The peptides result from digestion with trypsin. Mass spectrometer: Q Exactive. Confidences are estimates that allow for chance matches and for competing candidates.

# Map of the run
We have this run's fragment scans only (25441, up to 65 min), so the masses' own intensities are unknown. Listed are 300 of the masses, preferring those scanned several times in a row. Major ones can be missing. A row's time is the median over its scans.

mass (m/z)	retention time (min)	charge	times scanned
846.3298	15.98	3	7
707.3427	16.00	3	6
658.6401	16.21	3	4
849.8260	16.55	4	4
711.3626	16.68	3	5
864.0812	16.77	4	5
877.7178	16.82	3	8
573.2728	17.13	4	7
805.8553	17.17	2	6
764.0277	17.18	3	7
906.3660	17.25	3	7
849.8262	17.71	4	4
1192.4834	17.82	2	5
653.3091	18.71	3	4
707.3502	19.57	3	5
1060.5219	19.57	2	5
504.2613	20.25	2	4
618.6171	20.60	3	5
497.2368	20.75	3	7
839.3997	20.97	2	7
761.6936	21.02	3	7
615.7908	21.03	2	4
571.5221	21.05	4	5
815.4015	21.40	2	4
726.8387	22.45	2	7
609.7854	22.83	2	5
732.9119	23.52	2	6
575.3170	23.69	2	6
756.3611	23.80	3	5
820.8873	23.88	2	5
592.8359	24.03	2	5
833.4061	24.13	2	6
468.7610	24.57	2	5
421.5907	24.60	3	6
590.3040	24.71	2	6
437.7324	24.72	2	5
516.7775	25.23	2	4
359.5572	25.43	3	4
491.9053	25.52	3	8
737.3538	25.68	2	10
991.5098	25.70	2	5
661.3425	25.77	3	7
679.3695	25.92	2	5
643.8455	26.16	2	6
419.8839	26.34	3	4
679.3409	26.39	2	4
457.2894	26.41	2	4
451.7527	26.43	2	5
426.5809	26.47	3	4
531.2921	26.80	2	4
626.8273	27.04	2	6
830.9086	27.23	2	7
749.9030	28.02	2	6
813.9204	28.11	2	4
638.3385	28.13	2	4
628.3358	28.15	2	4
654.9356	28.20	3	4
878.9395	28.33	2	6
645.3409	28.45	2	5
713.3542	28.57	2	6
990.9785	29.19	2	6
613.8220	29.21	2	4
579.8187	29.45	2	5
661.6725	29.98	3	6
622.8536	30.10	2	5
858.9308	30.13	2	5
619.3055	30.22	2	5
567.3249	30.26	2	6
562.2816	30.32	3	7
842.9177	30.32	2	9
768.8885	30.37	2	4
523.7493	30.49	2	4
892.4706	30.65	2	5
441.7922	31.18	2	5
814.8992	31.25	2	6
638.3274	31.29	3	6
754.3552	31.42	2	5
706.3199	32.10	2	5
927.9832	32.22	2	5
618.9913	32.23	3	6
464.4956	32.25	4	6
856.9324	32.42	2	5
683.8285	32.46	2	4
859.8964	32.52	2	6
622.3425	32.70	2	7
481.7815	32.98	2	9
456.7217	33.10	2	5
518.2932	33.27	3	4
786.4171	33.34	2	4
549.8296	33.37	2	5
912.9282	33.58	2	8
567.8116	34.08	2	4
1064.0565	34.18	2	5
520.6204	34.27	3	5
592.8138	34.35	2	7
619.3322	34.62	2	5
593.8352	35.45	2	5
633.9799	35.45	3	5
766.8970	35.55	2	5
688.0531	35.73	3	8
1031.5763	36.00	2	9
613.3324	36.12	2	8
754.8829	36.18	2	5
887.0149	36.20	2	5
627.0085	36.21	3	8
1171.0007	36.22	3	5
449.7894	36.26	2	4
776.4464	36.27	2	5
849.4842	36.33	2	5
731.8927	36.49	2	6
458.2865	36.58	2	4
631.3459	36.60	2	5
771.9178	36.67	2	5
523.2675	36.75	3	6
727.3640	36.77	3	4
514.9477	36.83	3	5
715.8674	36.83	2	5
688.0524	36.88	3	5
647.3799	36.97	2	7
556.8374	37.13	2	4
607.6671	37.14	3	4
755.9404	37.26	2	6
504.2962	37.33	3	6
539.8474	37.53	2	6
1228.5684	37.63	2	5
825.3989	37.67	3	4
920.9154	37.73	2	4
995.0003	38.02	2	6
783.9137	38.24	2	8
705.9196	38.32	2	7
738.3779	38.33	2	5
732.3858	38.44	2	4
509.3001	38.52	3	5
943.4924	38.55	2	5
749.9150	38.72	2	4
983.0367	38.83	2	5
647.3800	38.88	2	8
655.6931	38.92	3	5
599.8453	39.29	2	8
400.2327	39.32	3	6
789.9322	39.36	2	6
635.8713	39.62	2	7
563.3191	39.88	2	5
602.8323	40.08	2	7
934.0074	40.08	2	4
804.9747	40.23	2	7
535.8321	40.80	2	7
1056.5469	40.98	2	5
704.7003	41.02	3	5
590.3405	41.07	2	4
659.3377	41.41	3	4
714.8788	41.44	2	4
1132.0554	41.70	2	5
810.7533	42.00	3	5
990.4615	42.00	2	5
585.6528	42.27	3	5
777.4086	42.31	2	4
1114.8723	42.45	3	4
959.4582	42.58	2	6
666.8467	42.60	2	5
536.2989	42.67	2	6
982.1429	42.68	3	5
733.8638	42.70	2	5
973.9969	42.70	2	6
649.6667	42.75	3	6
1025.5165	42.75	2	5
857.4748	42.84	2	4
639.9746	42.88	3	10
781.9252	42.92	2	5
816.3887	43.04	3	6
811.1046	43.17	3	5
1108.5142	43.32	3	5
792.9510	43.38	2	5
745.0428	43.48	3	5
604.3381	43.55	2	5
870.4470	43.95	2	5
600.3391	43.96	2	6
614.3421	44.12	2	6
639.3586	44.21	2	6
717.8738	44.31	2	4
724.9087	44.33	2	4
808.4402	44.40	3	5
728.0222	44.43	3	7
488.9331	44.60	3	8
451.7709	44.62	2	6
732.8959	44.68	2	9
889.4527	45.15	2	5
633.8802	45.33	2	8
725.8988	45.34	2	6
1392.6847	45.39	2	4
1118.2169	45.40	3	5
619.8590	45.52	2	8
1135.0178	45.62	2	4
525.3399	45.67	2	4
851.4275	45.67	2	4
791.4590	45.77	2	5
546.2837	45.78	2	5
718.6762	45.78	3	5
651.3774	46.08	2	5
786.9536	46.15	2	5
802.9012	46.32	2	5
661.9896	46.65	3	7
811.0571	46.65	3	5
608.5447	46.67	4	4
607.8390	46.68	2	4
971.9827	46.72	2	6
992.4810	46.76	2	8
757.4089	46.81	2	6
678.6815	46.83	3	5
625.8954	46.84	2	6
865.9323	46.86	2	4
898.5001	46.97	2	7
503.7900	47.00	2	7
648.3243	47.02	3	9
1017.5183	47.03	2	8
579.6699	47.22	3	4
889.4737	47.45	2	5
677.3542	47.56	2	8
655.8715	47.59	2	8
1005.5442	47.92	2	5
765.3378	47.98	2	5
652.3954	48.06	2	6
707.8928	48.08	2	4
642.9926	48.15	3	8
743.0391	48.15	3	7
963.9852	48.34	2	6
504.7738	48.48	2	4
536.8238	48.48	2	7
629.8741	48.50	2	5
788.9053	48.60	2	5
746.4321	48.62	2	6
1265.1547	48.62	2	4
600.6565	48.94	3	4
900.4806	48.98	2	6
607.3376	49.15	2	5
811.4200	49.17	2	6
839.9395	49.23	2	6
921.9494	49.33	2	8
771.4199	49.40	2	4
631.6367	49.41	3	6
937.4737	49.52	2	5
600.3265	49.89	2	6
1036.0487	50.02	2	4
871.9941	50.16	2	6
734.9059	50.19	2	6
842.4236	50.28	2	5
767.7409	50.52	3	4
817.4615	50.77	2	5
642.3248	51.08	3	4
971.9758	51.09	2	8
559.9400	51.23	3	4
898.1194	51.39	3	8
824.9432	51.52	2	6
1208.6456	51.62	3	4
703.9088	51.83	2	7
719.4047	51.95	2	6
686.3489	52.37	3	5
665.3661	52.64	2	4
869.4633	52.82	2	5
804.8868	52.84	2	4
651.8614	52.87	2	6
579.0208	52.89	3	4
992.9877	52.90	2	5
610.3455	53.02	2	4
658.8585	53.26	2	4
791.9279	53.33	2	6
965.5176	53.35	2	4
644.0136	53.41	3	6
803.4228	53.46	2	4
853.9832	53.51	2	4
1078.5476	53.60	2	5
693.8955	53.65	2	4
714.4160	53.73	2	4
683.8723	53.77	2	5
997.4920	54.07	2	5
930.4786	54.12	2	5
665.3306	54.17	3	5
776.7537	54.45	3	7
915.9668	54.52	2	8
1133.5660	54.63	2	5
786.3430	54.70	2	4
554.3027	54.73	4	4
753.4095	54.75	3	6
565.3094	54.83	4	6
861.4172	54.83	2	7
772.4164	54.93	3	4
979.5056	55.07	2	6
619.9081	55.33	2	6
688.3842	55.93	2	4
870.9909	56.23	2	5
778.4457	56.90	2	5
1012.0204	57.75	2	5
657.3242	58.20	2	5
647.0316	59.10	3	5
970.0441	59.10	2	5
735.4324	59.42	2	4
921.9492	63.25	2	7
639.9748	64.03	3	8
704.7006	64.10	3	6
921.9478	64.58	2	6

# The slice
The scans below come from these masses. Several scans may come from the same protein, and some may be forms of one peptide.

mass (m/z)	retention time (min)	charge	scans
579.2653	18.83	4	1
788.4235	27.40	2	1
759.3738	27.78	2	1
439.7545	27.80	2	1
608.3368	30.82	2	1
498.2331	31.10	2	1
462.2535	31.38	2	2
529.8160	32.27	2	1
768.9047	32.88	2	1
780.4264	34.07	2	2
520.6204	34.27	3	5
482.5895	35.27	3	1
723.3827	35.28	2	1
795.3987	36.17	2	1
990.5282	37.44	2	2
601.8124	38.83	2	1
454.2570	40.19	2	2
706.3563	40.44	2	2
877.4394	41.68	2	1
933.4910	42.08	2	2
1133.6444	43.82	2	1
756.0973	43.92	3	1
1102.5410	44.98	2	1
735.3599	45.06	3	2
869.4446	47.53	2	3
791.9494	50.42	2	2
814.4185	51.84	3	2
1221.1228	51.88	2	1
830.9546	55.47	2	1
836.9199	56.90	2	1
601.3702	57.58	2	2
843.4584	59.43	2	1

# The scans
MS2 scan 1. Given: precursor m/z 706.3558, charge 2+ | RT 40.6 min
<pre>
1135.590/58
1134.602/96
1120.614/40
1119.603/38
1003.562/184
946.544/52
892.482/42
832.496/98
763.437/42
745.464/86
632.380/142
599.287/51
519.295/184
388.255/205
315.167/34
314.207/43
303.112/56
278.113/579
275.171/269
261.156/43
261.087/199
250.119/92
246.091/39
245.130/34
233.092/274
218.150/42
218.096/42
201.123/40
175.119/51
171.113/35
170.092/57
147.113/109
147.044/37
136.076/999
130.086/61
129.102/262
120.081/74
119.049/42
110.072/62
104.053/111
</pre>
Peaks accounted for: {"136.076": "immonium Y", "278.113": "b2", "275.171": "y3", "129.102": "y1-H2O", "388.255": "y4", "261.087": "b2-NH3", "519.295": "y5", "1003.562": "y10", "632.380": "y6", "104.053": "immonium M", "147.113": "y1", "832.496": "y8", "1134.602": "y11", "250.119": "a2", "745.464": "y7", "130.086": "y1-NH3", "303.112": "internal NMG", "946.544": "y9", "314.207": "internal SLL", "218.096": "internal NM-CO", "218.150": "y2", "201.123": "y2-NH3", "246.091": "internal NM", "171.113": "internal IG", "245.130": "internal LM", "315.167": "internal NSL"}
Matches:
* YNMGNSLLMIGAK, almost certain

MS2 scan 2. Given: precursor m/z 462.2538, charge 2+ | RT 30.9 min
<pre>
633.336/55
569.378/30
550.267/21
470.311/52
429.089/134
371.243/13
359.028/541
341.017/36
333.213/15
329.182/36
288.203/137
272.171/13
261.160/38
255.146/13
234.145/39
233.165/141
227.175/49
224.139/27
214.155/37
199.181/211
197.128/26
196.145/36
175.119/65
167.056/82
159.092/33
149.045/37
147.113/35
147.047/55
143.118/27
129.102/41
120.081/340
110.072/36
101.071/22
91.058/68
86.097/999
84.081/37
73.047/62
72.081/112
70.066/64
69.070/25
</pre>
Peaks accounted for: {"86.097": "immonium L/I", "120.081": "immonium F", "199.181": "a2", "233.165": "internal IF-CO", "288.203": "y2", "175.119": "y1", "633.336": "y5-CH4SO", "227.175": "b2", "261.160": "internal IF", "550.267": "y4"}
Matches:
* IIFM[Oxidation]DLR, highly likely

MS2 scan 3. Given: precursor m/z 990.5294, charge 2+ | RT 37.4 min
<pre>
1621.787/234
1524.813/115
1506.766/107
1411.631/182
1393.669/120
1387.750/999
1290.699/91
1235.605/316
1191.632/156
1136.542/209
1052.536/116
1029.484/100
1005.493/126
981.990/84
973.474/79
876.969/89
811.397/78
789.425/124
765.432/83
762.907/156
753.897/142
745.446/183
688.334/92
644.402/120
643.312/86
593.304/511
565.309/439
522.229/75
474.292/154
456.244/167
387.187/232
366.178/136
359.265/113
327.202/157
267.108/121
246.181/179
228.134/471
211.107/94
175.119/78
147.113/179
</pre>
Peaks accounted for: {"1387.750": "y13", "593.304": "b5", "228.134": "b2", "565.309": "a5", "1235.605": "b11", "1621.787": "b15", "387.187": "internal TGID", "1136.542": "b10", "745.446": "y7", "246.181": "y2", "147.113": "y1", "456.244": "b4", "327.202": "b3", "1191.632": "y11", "762.907": "y14²⁺", "474.292": "y4", "366.178": "internal VEH", "1005.493": "b9", "789.425": "b7", "267.108": "internal EH", "644.402": "y6", "1393.669": "b13", "1524.813": "y14", "359.265": "y3", "1506.766": "b14", "211.107": "b2-NH3", "688.334": "b13-H2O²⁺", "1290.699": "y12", "876.969": "y16²⁺", "643.312": "internal PVSEMV", "811.397": "b15²⁺"}
Matches:
* VQVEHPVSEMVTGIDIVK, almost certain

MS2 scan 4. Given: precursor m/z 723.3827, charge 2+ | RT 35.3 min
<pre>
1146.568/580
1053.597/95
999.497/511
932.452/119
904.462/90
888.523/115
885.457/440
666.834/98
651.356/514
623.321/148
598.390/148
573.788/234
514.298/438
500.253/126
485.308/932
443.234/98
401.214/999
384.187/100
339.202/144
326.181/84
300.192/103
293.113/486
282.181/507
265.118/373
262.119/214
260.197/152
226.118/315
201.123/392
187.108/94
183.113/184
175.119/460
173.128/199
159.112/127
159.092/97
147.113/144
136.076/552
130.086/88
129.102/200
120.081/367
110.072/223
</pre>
Peaks accounted for: {"401.214": "y3", "1146.568": "y9", "136.076": "immonium Y", "651.356": "y5", "999.497": "y8", "282.181": "b3-H2O", "175.119": "y1", "885.457": "y7", "514.298": "y4", "201.123": "b2", "120.081": "immonium F", "573.788": "y9²⁺", "110.072": "immonium H", "262.119": "internal FN", "173.128": "a2", "183.113": "b2-H2O", "623.321": "y10²⁺", "159.112": "internal SV-CO", "500.253": "y8²⁺", "300.192": "b3", "384.187": "y3-NH3", "666.834": "y11²⁺", "443.234": "y7²⁺", "187.108": "internal SV"}
Matches:
* LSVFNYAHLPER, almost certain

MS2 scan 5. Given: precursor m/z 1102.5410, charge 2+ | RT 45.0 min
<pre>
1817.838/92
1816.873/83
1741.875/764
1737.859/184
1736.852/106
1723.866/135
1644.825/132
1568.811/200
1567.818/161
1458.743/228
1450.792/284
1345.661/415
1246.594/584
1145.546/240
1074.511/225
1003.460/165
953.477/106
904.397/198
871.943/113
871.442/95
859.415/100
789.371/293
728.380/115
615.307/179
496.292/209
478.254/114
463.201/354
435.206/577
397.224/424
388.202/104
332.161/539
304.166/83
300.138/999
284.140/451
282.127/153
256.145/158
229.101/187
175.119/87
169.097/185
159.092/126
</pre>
Peaks accounted for: {"300.138": "b3", "1741.875": "y16", "1246.594": "y12", "435.206": "a4", "332.161": "internal PAY", "284.140": "internal PW", "397.224": "internal PWL", "1345.661": "y13", "463.201": "b4", "789.371": "y7", "1145.546": "y11", "1458.743": "y14", "1074.511": "y10", "496.292": "internal PWLV", "904.397": "y8", "229.101": "b2", "169.097": "internal PA", "615.307": "y5", "1003.460": "y9", "256.145": "internal PW-CO", "282.127": "b3-H2O", "1723.866": "y16-H2O", "1644.825": "y15", "159.092": "immonium W", "728.380": "internal PAYPWL", "478.254": "y4", "871.943": "y16²⁺ 13C", "859.415": "b7", "871.442": "y16²⁺"}
Matches:
* MPAYPWLVTAAVDSSHTETK, almost certain

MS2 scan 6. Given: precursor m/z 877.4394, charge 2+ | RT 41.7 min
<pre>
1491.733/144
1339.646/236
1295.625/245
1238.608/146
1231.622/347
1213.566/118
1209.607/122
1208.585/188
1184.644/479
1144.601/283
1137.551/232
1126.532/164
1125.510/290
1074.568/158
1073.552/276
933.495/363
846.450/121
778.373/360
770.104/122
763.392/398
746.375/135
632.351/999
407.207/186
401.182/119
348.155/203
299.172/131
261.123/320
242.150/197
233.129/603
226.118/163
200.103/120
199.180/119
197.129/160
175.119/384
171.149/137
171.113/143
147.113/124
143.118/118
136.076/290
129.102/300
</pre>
Peaks accounted for: {"632.351": "y6", "763.392": "y7", "175.119": "y1", "933.495": "y9", "778.373": "y15²⁺", "1231.622": "y13-CH4SO", "136.076": "immonium Y", "1073.552": "y11-CH4SO", "1295.625": "y13", "1137.551": "y11", "348.155": "internal PYS", "1208.585": "y12", "1491.733": "y15-CH4SO", "171.149": "a2", "746.375": "y7-NH3"}
Matches:
* VVPYSAGM[Oxidation]GLMPGGVFR, almost certain

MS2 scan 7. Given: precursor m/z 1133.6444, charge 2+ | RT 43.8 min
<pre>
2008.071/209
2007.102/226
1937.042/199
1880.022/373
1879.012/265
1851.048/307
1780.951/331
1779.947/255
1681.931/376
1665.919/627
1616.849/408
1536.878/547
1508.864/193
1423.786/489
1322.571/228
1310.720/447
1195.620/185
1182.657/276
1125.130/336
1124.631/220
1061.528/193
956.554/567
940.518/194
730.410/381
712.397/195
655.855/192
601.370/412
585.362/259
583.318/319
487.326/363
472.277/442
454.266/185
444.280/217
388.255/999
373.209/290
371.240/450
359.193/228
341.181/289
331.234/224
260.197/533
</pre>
Peaks accounted for: {"388.255": "y4", "1665.919": "b16", "956.554": "b10", "1536.878": "b15", "260.197": "y2", "1423.786": "b14", "1310.720": "b13", "472.277": "b5", "601.370": "y6", "730.410": "y7", "1681.931": "y16", "1880.022": "b18 13C", "487.326": "y5", "1125.130": "parent-NH3²⁺", "1780.951": "b17 13C", "583.318": "b12-NH3²⁺", "373.209": "internal TSAL", "341.181": "b4-H2O", "1182.657": "b12", "1879.012": "b18", "585.362": "b6", "1779.947": "b17", "359.193": "b4", "2007.102": "b20", "331.234": "y3", "1124.631": "parent-H2O²⁺", "444.280": "a5", "712.397": "b14²⁺", "655.855": "b13²⁺", "454.266": "b5-H2O"}
Matches:
* VTSALIGASRPEQIIENVGALK, almost certain

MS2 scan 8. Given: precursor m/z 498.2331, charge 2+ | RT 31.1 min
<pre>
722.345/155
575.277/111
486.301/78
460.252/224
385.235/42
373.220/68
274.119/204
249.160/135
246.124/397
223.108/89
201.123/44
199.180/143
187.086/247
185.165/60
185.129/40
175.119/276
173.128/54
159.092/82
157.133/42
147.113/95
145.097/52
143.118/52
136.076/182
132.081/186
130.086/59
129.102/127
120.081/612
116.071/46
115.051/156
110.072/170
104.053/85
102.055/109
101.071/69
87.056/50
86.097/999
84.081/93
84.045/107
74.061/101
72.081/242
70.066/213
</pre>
Peaks accounted for: {"120.081": "immonium F", "246.124": "a2", "175.119": "y1", "72.081": "immonium V", "460.252": "y4", "274.119": "b2", "722.345": "y6", "575.277": "y5", "102.055": "immonium E", "84.045": "immonium E-H2O", "159.092": "immonium W"}
Matches:
* SWFDGVER, almost certain

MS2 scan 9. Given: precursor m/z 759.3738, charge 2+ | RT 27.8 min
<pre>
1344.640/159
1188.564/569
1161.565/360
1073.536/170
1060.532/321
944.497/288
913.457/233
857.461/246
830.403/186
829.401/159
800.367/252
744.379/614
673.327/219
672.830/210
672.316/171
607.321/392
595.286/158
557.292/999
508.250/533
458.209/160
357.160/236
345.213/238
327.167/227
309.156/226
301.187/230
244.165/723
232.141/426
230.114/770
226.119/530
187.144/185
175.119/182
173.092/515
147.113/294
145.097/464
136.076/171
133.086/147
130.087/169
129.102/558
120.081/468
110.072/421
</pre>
Peaks accounted for: {"230.114": "b3", "744.379": "y6", "1188.564": "y10", "508.250": "y4", "173.092": "b2", "120.081": "immonium F", "145.097": "a2", "232.141": "y2", "110.072": "immonium H", "607.321": "y5", "944.497": "y8", "857.461": "y7", "673.327": "y12²⁺ 13C", "672.830": "y12²⁺", "175.119": "y1", "1073.536": "y9", "1344.640": "y12"}
Matches:
* TAGVDESIHVFEGR with an M+1 precursor, almost certain

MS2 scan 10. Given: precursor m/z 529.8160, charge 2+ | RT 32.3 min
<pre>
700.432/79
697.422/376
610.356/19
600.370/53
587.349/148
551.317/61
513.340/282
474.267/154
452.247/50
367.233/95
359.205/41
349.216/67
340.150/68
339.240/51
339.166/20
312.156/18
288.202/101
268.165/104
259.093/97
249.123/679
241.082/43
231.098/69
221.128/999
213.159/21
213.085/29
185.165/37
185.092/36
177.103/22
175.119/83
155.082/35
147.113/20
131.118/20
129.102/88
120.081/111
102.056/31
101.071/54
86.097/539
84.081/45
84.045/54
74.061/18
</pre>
Peaks accounted for: {"221.128": "a2", "249.123": "b2", "86.097": "immonium L/I", "697.422": "y7", "513.340": "y5", "120.081": "immonium F", "268.165": "internal PGL", "367.233": "internal PGLV", "129.102": "y1-H2O", "349.216": "y7²⁺", "551.317": "internal PSPGLV", "600.370": "y6", "452.247": "internal PSPGL", "84.081": "immonium K-NH3", "185.165": "internal LV-CO", "185.092": "internal PS", "155.082": "internal PG", "213.159": "internal LV", "147.113": "y1", "339.166": "internal PSPG", "74.061": "a1"}
Matches:
* TFIPSPGLVK, almost certain

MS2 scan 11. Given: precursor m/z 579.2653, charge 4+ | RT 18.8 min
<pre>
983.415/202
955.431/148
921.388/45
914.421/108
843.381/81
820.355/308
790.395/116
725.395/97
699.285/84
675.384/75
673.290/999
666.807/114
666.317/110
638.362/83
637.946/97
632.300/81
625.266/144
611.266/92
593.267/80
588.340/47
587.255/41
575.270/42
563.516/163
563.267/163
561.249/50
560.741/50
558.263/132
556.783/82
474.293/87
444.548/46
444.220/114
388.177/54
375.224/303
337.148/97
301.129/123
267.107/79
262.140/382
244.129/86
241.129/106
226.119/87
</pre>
Peaks accounted for: {"673.290": "b6", "262.140": "y2", "820.355": "b7", "375.224": "y3", "983.415": "b8", "563.516": "parent-CH4SO⁴⁺ 13C", "563.267": "parent-CH4SO⁴⁺", "955.431": "y16-H2O²⁺", "625.266": "b10²⁺", "558.263": "b5", "301.129": "internal YH", "790.395": "y7", "444.220": "b4", "666.317": "y11²⁺", "241.129": "b2-NH3", "337.148": "b6²⁺", "474.293": "y4", "244.129": "y2-H2O", "267.107": "internal HE", "560.741": "b9²⁺", "588.340": "y5", "444.548": "y11³⁺"}
Matches:
* TREGNDFYHEM[Oxidation]KDSNVLDK, almost certain

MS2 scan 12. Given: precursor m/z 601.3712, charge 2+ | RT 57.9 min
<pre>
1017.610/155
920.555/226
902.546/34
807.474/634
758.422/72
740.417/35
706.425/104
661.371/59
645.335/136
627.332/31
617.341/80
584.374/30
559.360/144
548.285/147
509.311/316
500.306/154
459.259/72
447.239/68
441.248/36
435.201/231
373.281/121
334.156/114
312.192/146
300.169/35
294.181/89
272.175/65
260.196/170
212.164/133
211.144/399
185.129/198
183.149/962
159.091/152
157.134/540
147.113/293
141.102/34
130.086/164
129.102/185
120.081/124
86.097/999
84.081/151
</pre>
Peaks accounted for: {"86.097": "immonium L/I", "183.149": "internal PL-CO", "807.474": "y6", "157.134": "a2", "211.144": "internal PL", "509.311": "y8²⁺", "147.113": "y1", "435.201": "internal TFW", "920.555": "y7", "185.129": "b2", "129.102": "y1-H2O", "260.196": "y2", "130.086": "y1-NH3", "1017.610": "y8", "500.306": "y8-H2O²⁺", "159.091": "immonium W", "84.081": "immonium K-NH3", "548.285": "internal LTFW", "312.192": "internal PLT", "559.360": "y4", "645.335": "internal PLTFW", "120.081": "immonium F", "373.281": "y3", "334.156": "internal FW", "706.425": "y5", "294.181": "internal PLT-H2O", "758.422": "internal PLTFWI", "459.259": "internal PLTF", "447.239": "internal FWI", "272.175": "internal WI-CO", "300.169": "internal WI", "902.546": "y7-H2O"}
Matches:
* LAPLTFWILK, almost certain

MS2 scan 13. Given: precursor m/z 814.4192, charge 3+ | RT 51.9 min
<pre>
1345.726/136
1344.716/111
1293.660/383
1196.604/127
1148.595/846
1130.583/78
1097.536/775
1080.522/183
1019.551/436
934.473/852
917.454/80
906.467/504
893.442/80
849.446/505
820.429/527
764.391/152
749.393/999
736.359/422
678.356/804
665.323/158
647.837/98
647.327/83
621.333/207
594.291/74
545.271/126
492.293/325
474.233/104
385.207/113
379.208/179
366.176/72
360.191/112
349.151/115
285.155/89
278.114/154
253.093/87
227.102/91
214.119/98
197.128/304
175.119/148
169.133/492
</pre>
Peaks accounted for: {"749.393": "y7", "934.473": "y9", "1148.595": "b11", "678.356": "y6", "1097.536": "y10", "820.429": "y8", "849.446": "b8", "906.467": "b9", "169.133": "internal PV-CO", "1019.551": "b10", "736.359": "b7", "1293.660": "y12", "492.293": "y4", "197.128": "internal PV", "621.333": "b6", "379.208": "y3", "278.114": "internal YN", "175.119": "y1", "1345.726": "b13 13C", "1196.604": "y11", "545.271": "internal PVYNA", "349.151": "internal YNA", "385.207": "b4", "360.191": "internal PVY", "1344.716": "b13", "474.233": "internal PVYN", "227.102": "internal EP", "253.093": "internal HD", "647.327": "y12²⁺", "917.454": "y9-NH3", "1130.583": "b11-H2O", "366.176": "internal EVH"}
Matches:
* AAIEVHDIGLEPVYNAAGELGFR, almost certain

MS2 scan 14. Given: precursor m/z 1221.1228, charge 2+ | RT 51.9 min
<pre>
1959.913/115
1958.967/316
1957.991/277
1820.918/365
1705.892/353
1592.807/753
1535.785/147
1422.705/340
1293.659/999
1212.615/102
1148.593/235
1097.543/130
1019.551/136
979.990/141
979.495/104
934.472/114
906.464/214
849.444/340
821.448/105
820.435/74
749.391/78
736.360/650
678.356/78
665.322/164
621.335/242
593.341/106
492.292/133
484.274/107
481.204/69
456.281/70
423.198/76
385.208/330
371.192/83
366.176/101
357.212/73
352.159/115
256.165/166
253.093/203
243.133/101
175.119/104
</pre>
Same neutral mass as scan 13, in a different charge state and at about the same time. The peaks in common include that scan's y1, y4, y6, y7, y8, y9, y10 and y12.
Peaks accounted for: {"1293.659": "y12", "1592.807": "y15", "736.360": "b7", "1820.918": "b18", "1705.892": "y16", "1422.705": "y13", "849.444": "b8", "385.208": "b4", "1957.991": "y18", "621.335": "b6", "1148.593": "b11", "906.464": "b9", "253.093": "internal HD", "256.165": "b3", "1535.785": "y14", "979.990": "y18²⁺ 13C", "1019.551": "b10", "492.292": "y4", "1097.543": "y10", "352.159": "internal VHD", "934.472": "y9", "484.274": "b5", "593.341": "a6", "821.448": "a8", "979.495": "y18²⁺", "175.119": "y1", "1212.615": "parent-NH3²⁺", "366.176": "internal EVH", "243.133": "internal IE", "371.192": "internal AGEL", "678.356": "y6", "749.391": "y7", "423.198": "internal HDIG", "820.435": "y8", "357.212": "a4", "456.281": "a5", "481.204": "internal EVHD"}
Matches:
* AAIEVHDIGLEPVYNAAGELGFR, almost certain

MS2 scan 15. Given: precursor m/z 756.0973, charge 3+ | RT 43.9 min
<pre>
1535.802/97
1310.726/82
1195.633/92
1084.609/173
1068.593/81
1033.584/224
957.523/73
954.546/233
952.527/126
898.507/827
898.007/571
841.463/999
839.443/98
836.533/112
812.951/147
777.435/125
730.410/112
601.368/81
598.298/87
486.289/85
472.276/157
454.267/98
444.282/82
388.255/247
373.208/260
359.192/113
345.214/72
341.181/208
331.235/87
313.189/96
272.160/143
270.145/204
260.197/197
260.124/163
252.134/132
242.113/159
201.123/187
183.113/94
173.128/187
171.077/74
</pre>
The same neutral mass as scan 7, in a different charge state and at about the same time. Recurring here: scan 7's b4, b5, y2, y3, y4, y6 and y7.
Peaks accounted for: {"841.463": "y16²⁺", "898.507": "y17²⁺ 13C", "898.007": "y17²⁺", "373.208": "internal TSAL", "388.255": "y4", "954.546": "y18²⁺", "1033.584": "y20²⁺", "341.181": "b4-H2O", "270.145": "b3-H2O", "260.197": "y2", "173.128": "a2", "201.123": "b2", "260.124": "internal TSA", "242.113": "internal TSA-H2O", "472.276": "b5", "812.951": "y15²⁺", "272.160": "internal SAL", "777.435": "y14²⁺", "359.192": "b4", "730.410": "y7", "454.267": "b5-H2O", "183.113": "b2-H2O", "331.235": "y3", "444.282": "a5", "601.368": "y6"}
Matches:
* VTSALIGASRPEQIIENVGALK, almost certain

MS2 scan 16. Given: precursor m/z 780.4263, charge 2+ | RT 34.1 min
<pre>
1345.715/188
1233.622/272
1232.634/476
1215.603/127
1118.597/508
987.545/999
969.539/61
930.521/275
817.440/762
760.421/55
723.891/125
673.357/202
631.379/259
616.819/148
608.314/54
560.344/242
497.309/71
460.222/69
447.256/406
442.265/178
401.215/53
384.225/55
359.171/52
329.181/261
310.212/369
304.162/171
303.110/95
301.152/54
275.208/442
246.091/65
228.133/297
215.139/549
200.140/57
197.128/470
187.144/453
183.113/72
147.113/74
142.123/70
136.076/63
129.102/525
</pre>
Peaks accounted for: {"987.545": "y10", "817.440": "y8", "215.139": "b2", "129.102": "y1-H2O", "1118.597": "y11", "1232.634": "y12", "197.128": "b2-H2O", "187.144": "a2", "275.208": "y2", "447.256": "y4", "310.212": "b3-H2O", "228.133": "internal LN", "930.521": "y9", "329.181": "internal TLN", "631.379": "y6", "560.344": "y5", "673.357": "y13²⁺", "1345.715": "y13", "442.265": "b4", "616.819": "y12²⁺", "1215.603": "y12-NH3", "723.891": "y14²⁺", "303.110": "internal NMG", "147.113": "y1", "460.222": "internal TLNM", "246.091": "internal NM", "969.539": "y10-H2O", "200.140": "internal LN-CO", "760.421": "y7", "608.314": "y12-NH3²⁺", "301.152": "internal GDK"}
Matches:
* ITLNMGLGEAIGDKK, almost certain

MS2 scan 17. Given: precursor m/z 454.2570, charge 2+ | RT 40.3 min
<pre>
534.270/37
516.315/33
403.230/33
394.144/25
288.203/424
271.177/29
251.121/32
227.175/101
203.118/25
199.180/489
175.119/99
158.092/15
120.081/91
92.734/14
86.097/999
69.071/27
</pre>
Relative to scan 2, the neutral mass is about 15.99 Da lighter. Recurring here: scan 2's b2, y1 and y2. Moved by the same mass: that scan's y4 to 534.270.
Peaks accounted for: {"86.097": "immonium L/I", "199.180": "a2", "288.203": "y2", "227.175": "b2", "175.119": "y1", "120.081": "immonium F", "534.270": "y4", "403.230": "y3", "271.177": "y2-NH3", "394.144": "internal FMD", "158.092": "y1-NH3"}
Matches:
* IIFMDLR, almost certain

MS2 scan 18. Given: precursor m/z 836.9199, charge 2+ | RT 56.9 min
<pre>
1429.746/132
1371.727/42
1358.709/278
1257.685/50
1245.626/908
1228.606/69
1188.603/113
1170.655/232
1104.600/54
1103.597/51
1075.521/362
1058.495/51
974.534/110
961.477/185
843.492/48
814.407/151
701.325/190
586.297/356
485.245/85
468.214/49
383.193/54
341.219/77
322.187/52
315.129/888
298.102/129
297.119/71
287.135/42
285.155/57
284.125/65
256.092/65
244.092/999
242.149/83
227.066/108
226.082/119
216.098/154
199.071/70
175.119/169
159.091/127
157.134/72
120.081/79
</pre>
Peaks accounted for: {"244.092": "b2", "1245.626": "y10", "315.129": "b3", "1075.521": "y8", "586.297": "y4", "1358.709": "y11", "701.325": "y5", "961.477": "y7", "175.119": "y1", "216.098": "a2", "814.407": "y6", "1429.746": "y12", "298.102": "b3-NH3", "226.082": "b2-H2O", "227.066": "b2-NH3", "242.149": "internal AIG", "120.081": "immonium F", "297.119": "b3-H2O", "1228.606": "y10-NH3", "285.155": "internal GLN", "322.187": "y2", "1058.495": "y8-NH3", "468.214": "b5-NH3", "287.135": "a3"}
Matches:
* NEAIGLNFIDTYFR, almost certain

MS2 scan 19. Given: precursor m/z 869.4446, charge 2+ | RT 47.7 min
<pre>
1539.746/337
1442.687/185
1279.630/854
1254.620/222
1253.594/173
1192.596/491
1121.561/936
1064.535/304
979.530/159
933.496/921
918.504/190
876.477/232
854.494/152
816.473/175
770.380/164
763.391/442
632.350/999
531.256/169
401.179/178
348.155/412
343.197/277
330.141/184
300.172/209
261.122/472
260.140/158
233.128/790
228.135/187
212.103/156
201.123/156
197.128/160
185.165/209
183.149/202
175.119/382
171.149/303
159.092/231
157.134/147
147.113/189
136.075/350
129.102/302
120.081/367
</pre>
Against scan 6, this peptide measures about 15.99 Da lighter. The peaks in common include that scan's y1, y6, y7 and y9. Shifted by that mass, divided by the ion's charge: that scan's y11 to 1121.561, y12 to 1192.596, y13 to 1279.630, y15²⁺ to 770.380.
Peaks accounted for: {"632.350": "y6", "1121.561": "y11", "933.496": "y9", "1279.630": "y13", "233.128": "internal PY-CO", "1192.596": "y12", "261.122": "internal PY", "763.391": "y7", "348.155": "internal PYS", "175.119": "y1", "120.081": "immonium F", "136.075": "immonium Y", "1539.746": "y15", "1064.535": "y10", "171.149": "a2", "876.477": "y8", "1442.687": "y14", "770.380": "y15²⁺", "197.128": "internal VP", "212.103": "internal PGG"}
Matches:
* VVPYSAGMGLMPGGVFR, almost certain

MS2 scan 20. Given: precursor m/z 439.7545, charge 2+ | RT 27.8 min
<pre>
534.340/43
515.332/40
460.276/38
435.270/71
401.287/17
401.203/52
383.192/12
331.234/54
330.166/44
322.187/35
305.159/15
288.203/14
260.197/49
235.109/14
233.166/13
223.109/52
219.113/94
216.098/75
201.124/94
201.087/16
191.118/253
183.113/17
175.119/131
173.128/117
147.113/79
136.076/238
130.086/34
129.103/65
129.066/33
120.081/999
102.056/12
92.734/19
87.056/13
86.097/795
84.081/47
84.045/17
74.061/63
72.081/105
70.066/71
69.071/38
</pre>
Peaks accounted for: {"120.081": "immonium F", "86.097": "immonium L/I", "191.118": "a2", "173.128": "internal SL-CO", "219.113": "b2", "201.124": "internal SL", "147.113": "y1", "129.103": "y1-H2O", "331.234": "y3", "401.203": "internal ASLE", "260.197": "y2", "84.081": "immonium K-NH3", "330.166": "internal SLE", "460.276": "y4", "322.187": "y6-NH3²⁺", "130.086": "y1-NH3", "183.113": "internal SL-H2O", "84.045": "immonium E-H2O", "201.087": "internal EA", "102.056": "immonium E"}
Matches:
* FASLEALK, about even

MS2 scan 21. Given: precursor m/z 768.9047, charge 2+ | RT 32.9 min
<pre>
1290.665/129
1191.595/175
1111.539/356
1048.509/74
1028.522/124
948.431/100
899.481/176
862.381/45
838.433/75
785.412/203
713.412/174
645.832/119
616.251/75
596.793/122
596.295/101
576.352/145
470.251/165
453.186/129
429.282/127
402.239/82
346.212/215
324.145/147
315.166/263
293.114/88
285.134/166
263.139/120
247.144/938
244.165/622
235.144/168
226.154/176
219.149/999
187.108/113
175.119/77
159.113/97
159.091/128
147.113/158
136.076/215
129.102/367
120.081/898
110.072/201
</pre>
Peaks accounted for: {"219.149": "a2", "247.144": "b2", "120.081": "immonium F", "244.165": "y2", "129.102": "y1-H2O", "136.076": "immonium Y", "346.212": "b3", "110.072": "immonium H", "226.154": "y2-H2O", "899.481": "y7", "1191.595": "y9", "713.412": "y6", "235.144": "internal VY-CO", "285.134": "internal HF", "470.251": "internal HFGK", "147.113": "y1", "324.145": "internal WH", "576.352": "y5", "1290.665": "y10", "453.186": "internal EWH", "159.091": "immonium W", "429.282": "y4", "1028.522": "y8", "596.793": "y9²⁺ 13C", "263.139": "internal VY", "645.832": "y10²⁺", "596.295": "y9²⁺", "293.114": "internal YE", "616.251": "internal YEWH"}
Matches:
* FVVYEWHFGKPK, almost certain

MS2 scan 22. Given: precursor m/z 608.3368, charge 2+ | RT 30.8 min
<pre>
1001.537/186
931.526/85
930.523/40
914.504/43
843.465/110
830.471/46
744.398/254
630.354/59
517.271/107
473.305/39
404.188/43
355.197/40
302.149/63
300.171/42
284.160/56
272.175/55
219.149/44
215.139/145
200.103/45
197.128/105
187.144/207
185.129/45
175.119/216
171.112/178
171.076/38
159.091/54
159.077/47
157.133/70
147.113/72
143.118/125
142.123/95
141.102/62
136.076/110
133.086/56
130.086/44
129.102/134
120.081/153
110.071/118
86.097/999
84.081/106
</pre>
Peaks accounted for: {"86.097": "immonium L/I", "744.398": "y6", "175.119": "y1", "187.144": "a2", "1001.537": "y9", "171.112": "internal AV", "215.139": "b2", "143.118": "internal AV-CO", "843.465": "y7", "517.271": "y4", "197.128": "b2-H2O", "630.354": "y5", "284.160": "b3-H2O", "159.077": "internal SA", "914.504": "y8", "404.188": "y3", "355.197": "b4-H2O"}
Matches:
* LTSAVNLLNDR, almost certain

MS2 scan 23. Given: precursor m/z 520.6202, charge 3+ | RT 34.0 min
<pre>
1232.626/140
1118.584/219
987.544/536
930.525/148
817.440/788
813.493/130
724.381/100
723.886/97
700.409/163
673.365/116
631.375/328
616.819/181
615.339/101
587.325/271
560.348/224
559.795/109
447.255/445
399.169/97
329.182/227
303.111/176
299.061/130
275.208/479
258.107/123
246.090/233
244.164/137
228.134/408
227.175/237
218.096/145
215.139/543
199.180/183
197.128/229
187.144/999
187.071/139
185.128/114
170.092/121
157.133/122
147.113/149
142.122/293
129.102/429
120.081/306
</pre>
The same neutral mass as scan 16, at another charge and at about the same time. Recurring here: that scan's y8, y9, y10, y11, y12, y12²⁺, y13²⁺ and y14²⁺.
Peaks accounted for: {"187.144": "a2", "817.440": "y8", "215.139": "b2", "987.544": "y10", "275.208": "y2", "447.255": "y4", "129.102": "y1-H2O", "228.134": "internal LN", "631.375": "y6", "246.090": "internal NM", "197.128": "b2-H2O", "329.182": "internal TLN", "1118.584": "y11", "616.819": "y12²⁺", "303.111": "internal NMG", "147.113": "y1", "930.525": "y9", "218.096": "internal NM-CO", "1232.626": "y12", "187.071": "internal GE", "258.107": "internal GEA", "157.133": "internal AI-CO", "673.365": "y13²⁺", "185.128": "internal AI", "559.795": "y11²⁺", "723.886": "y14²⁺"}
Matches:
* ITLNMGLGEAIGDKK, almost certain

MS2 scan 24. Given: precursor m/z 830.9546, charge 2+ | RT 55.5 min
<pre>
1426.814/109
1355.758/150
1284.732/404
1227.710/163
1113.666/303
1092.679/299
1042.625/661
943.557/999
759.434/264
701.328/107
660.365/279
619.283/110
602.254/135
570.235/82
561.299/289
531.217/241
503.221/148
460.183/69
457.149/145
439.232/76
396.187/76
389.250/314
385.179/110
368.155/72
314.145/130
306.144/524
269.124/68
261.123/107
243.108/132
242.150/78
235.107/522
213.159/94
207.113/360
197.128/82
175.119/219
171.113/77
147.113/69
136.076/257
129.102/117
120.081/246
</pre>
Peaks accounted for: {"943.557": "y9", "1042.625": "y10", "306.144": "b3", "235.107": "b2", "1284.732": "y13", "207.113": "a2", "389.250": "y3", "1113.666": "y11", "561.299": "y5", "660.365": "y6", "759.434": "y7", "136.076": "immonium Y", "531.217": "b6-NH3", "175.119": "y1", "1227.710": "y12", "1355.758": "y14", "602.254": "b7-NH3", "243.108": "internal AGN", "314.145": "internal AAGN", "619.283": "b7", "1426.814": "y15", "701.328": "b8-NH3", "213.159": "internal VI", "171.113": "internal AV"}
Matches:
* AYAAGNAVIAVVGDLTR, almost certain

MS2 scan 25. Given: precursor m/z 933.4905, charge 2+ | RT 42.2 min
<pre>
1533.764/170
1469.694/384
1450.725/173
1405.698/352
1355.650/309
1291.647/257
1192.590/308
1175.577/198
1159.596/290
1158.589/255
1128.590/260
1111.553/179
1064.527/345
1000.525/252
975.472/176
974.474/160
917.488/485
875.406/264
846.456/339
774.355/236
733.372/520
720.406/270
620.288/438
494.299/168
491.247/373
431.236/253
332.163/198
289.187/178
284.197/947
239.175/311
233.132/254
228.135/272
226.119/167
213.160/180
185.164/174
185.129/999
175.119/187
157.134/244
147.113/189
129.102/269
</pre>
Peaks accounted for: {"185.129": "b2", "284.197": "b3", "733.372": "y7", "917.488": "y9", "620.288": "y6", "1469.694": "y13", "491.247": "y5", "1405.698": "y13-CH4SO", "1064.527": "y10", "846.456": "y8", "1355.650": "y12", "1192.590": "y11", "228.135": "internal LN", "129.102": "y1-H2O", "1128.590": "y11-CH4SO", "1291.647": "y12-CH4SO", "1000.525": "y10-CH4SO", "157.134": "a2", "332.163": "internal M[Oxidation]AL", "147.113": "y1", "213.160": "internal VL", "289.187": "y3", "185.164": "internal VL-CO", "494.299": "b5-NH3"}
Matches:
* IAVLNYQM[Oxidation]ALLESDAAK, almost certain

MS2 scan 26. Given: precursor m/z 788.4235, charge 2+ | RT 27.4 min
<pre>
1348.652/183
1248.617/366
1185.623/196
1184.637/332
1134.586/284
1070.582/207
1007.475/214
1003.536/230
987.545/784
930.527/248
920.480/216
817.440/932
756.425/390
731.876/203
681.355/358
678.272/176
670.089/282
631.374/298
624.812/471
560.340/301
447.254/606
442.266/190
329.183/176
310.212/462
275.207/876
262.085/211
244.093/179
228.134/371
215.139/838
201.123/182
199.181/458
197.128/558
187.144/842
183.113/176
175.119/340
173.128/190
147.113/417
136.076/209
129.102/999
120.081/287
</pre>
Against scan 23, the neutral mass is about 15.99 Da heavier. Shared peaks include scan 23's b2, y1, y2, y4, y6, y8, y9 and y10. Moved by the same mass, divided by the ion's charge: that scan's y11 to 1134.586, y12 to 1248.617, y12²⁺ to 624.812, y13²⁺ to 681.355, y14²⁺ to 731.876.
Peaks accounted for: {"129.102": "y1-H2O", "817.440": "y8", "275.207": "y2", "187.144": "a2", "215.139": "b2", "987.545": "y10", "447.254": "y4", "197.128": "b2-H2O", "624.812": "y12²⁺", "310.212": "b3-H2O", "147.113": "y1", "756.425": "parent-CH4SO²⁺", "228.134": "internal LN", "1248.617": "y12", "681.355": "y13²⁺", "560.340": "y5", "631.374": "y6", "1134.586": "y11", "930.527": "y9", "262.085": "internal NM[Oxidation]", "1070.582": "y11-CH4SO", "731.876": "y14²⁺", "442.266": "b4", "329.183": "internal TLN"}
Matches:
* ITLNM[Oxidation]GLGEAIGDKK, almost certain

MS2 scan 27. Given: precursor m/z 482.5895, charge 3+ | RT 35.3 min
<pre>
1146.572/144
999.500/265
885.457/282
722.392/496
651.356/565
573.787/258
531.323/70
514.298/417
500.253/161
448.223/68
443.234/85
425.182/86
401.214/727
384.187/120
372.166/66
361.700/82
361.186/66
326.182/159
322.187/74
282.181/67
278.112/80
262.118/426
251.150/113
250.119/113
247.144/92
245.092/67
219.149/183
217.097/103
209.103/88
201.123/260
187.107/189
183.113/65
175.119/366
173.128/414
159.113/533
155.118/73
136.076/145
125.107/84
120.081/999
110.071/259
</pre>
Same neutral mass as scan 4, in a different charge state and at about the same time. Recurring here: scan 4's y4, y5, y7, y7²⁺, y8, y8²⁺, y9 and y9²⁺.
Peaks accounted for: {"120.081": "immonium F", "401.214": "y3", "651.356": "y5", "159.113": "internal SV-CO", "722.392": "y6", "262.118": "internal FN", "514.298": "y4", "173.128": "a2", "175.119": "y1", "885.457": "y7", "999.500": "y8", "201.123": "b2", "110.071": "immonium H", "573.787": "y9²⁺", "187.107": "internal SV", "219.149": "internal VF-CO", "500.253": "y8²⁺", "326.182": "y5²⁺", "136.076": "immonium Y", "1146.572": "y9", "384.187": "y3-NH3", "250.119": "internal NY-CO", "251.150": "internal HL", "247.144": "internal VF", "209.103": "internal AH", "425.182": "internal FNY", "443.234": "y7²⁺", "361.700": "y6²⁺", "278.112": "internal NY", "322.187": "internal AHL", "282.181": "b3-H2O", "361.186": "internal VFN", "372.166": "internal YAH", "183.113": "b2-H2O"}
Matches:
* LSVFNYAHLPER, almost certain

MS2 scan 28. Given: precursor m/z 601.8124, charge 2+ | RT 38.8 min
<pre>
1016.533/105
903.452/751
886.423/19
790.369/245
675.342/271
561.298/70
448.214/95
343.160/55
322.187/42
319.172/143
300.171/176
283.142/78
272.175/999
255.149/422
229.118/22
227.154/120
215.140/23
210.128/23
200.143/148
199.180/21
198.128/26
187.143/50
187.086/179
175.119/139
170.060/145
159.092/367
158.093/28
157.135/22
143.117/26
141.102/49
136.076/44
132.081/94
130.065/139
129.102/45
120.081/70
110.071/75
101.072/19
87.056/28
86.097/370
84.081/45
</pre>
Peaks accounted for: {"272.175": "a2", "903.452": "y8", "86.097": "immonium L/I", "159.092": "immonium W", "675.342": "y6", "790.369": "y7", "300.171": "b2", "319.172": "y3", "175.119": "y1", "1016.533": "y9", "561.298": "y5", "343.160": "internal LDN", "87.056": "immonium N", "158.093": "y1-NH3", "229.118": "internal LD", "886.423": "y8-NH3"}
Matches:
* WILDNVE[Methyl]GSR, about even

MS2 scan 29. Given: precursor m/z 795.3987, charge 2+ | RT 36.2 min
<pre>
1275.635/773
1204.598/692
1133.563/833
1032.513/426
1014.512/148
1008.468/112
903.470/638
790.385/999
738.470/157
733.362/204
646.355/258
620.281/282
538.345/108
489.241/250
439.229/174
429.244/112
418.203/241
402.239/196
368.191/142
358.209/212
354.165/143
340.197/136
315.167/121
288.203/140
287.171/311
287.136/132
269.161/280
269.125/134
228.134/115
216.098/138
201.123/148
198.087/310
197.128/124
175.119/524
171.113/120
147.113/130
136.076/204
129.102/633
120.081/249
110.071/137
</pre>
Peaks accounted for: {"790.385": "y8", "1133.563": "y11", "1275.635": "y13", "1204.598": "y12", "903.470": "y9", "175.119": "y1", "1032.513": "y10", "287.171": "a4", "198.087": "b3-H2O", "620.281": "y6", "489.241": "y5", "418.203": "y4", "733.362": "y7", "439.229": "b6-H2O", "1014.512": "y10-H2O", "368.191": "b5-H2O", "216.098": "b3", "315.167": "b4", "171.113": "internal VA", "228.134": "internal GVA"}
Matches:
* GTGVAATELGLMAGADR, almost certain

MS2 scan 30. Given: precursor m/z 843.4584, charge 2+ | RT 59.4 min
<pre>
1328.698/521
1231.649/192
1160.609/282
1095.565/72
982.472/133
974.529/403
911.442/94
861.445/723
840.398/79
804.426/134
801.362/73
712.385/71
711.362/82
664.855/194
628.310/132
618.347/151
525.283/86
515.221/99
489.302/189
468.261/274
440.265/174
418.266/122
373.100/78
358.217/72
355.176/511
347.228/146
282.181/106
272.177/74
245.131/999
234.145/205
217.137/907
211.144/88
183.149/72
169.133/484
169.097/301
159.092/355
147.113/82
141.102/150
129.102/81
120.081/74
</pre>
Peaks accounted for: {"245.131": "b2", "217.137": "a2", "861.445": "y8", "1328.698": "y12", "355.176": "internal PAW", "974.529": "y9", "159.092": "immonium W", "169.097": "internal PA", "1160.609": "y10", "468.261": "internal LPAW", "234.145": "y2", "664.855": "y12²⁺", "1231.649": "y11", "489.302": "y5", "618.347": "y6", "141.102": "internal PA-CO", "347.228": "y3", "804.426": "y7", "418.266": "y4", "282.181": "internal LPA", "211.144": "internal LP", "525.283": "internal PAWLG", "711.362": "internal PAWLGW", "147.113": "y1", "129.102": "y1-H2O", "183.149": "internal LP-CO", "358.217": "b3", "712.385": "b6"}
Matches:
* LMLPAWLGWEAALSK, almost certain

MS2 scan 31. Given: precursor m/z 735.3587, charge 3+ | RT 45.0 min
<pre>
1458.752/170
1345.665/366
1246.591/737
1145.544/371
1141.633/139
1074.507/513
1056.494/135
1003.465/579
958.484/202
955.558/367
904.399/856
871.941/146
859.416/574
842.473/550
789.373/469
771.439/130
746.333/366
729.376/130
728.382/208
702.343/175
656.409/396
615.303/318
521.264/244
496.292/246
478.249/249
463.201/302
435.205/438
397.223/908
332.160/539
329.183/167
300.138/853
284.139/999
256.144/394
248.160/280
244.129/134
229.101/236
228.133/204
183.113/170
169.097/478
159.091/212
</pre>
The same neutral mass as scan 5, at another charge and at about the same time. Shared peaks include that scan's y7, y8, y9, y10, y11, y12, y13 and y14.
Peaks accounted for: {"284.139": "internal PW", "397.223": "internal PWL", "904.399": "y8", "300.138": "b3", "1246.591": "y12", "1003.465": "y9", "859.416": "b7", "332.160": "internal PAY", "1074.507": "y10", "169.097": "internal PA", "789.373": "y7", "435.205": "a4", "256.144": "internal PW-CO", "1145.544": "y11", "1345.665": "y13", "746.333": "b6", "615.303": "y5", "463.201": "b4", "248.160": "y2", "478.249": "y4", "496.292": "internal PWLV", "229.101": "b2", "159.091": "immonium W", "958.484": "b8", "702.343": "y6", "1458.752": "y14", "1056.494": "y10-H2O", "244.129": "internal TAA"}
Matches:
* MPAYPWLVTAAVDSSHTETK, almost certain

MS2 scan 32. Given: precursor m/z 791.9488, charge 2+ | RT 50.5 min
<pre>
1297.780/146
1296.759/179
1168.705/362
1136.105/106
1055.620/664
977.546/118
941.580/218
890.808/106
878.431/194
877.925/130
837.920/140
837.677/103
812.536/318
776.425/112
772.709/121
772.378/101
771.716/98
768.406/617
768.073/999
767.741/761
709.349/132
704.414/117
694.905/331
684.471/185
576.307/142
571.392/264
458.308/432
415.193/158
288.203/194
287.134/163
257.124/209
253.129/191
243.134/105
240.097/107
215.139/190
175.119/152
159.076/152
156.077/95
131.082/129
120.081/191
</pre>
Peaks accounted for: {"1055.620": "y9", "458.308": "y4", "1168.705": "y10", "812.536": "y7", "571.392": "y5", "941.580": "y8", "288.203": "y2", "684.471": "y6", "1296.759": "y11", "287.134": "b3", "415.193": "b4", "175.119": "y1", "159.076": "b2", "131.082": "a2"}
Matches:
* SAQQLNEQLLGLLR, almost certain

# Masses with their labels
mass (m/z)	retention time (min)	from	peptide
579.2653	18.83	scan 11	TREGNDFYHEM[Oxidation]KDSNVLDK
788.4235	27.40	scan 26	ITLNM[Oxidation]GLGEAIGDKK
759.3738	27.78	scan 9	TAGVDESIHVFEGR with an M+1 precursor
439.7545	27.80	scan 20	FASLEALK (uncertain)
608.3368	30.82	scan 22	LTSAVNLLNDR
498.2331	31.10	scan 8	SWFDGVER
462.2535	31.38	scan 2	IIFM[Oxidation]DLR
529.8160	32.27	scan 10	TFIPSPGLVK
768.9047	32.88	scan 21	FVVYEWHFGKPK
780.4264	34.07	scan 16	ITLNMGLGEAIGDKK
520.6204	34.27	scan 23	ITLNMGLGEAIGDKK
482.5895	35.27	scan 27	LSVFNYAHLPER
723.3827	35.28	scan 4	LSVFNYAHLPER
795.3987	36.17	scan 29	GTGVAATELGLMAGADR
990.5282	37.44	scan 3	VQVEHPVSEMVTGIDIVK
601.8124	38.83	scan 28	WILDNVE[Methyl]GSR (only a guess)
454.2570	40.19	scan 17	IIFMDLR
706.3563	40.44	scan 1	YNMGNSLLMIGAK
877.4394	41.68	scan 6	VVPYSAGM[Oxidation]GLMPGGVFR
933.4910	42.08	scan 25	IAVLNYQM[Oxidation]ALLESDAAK
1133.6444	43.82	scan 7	VTSALIGASRPEQIIENVGALK
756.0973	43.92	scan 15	VTSALIGASRPEQIIENVGALK
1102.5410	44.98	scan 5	MPAYPWLVTAAVDSSHTETK
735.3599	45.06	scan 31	MPAYPWLVTAAVDSSHTETK
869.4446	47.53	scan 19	VVPYSAGMGLMPGGVFR
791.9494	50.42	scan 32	SAQQLNEQLLGLLR
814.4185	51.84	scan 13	AAIEVHDIGLEPVYNAAGELGFR
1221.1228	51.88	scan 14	AAIEVHDIGLEPVYNAAGELGFR
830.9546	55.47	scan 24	AYAAGNAVIAVVGDLTR
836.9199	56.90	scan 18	NEAIGLNFIDTYFR
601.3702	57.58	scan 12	LAPLTFWILK
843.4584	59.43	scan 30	LMLPAWLGWEAALSK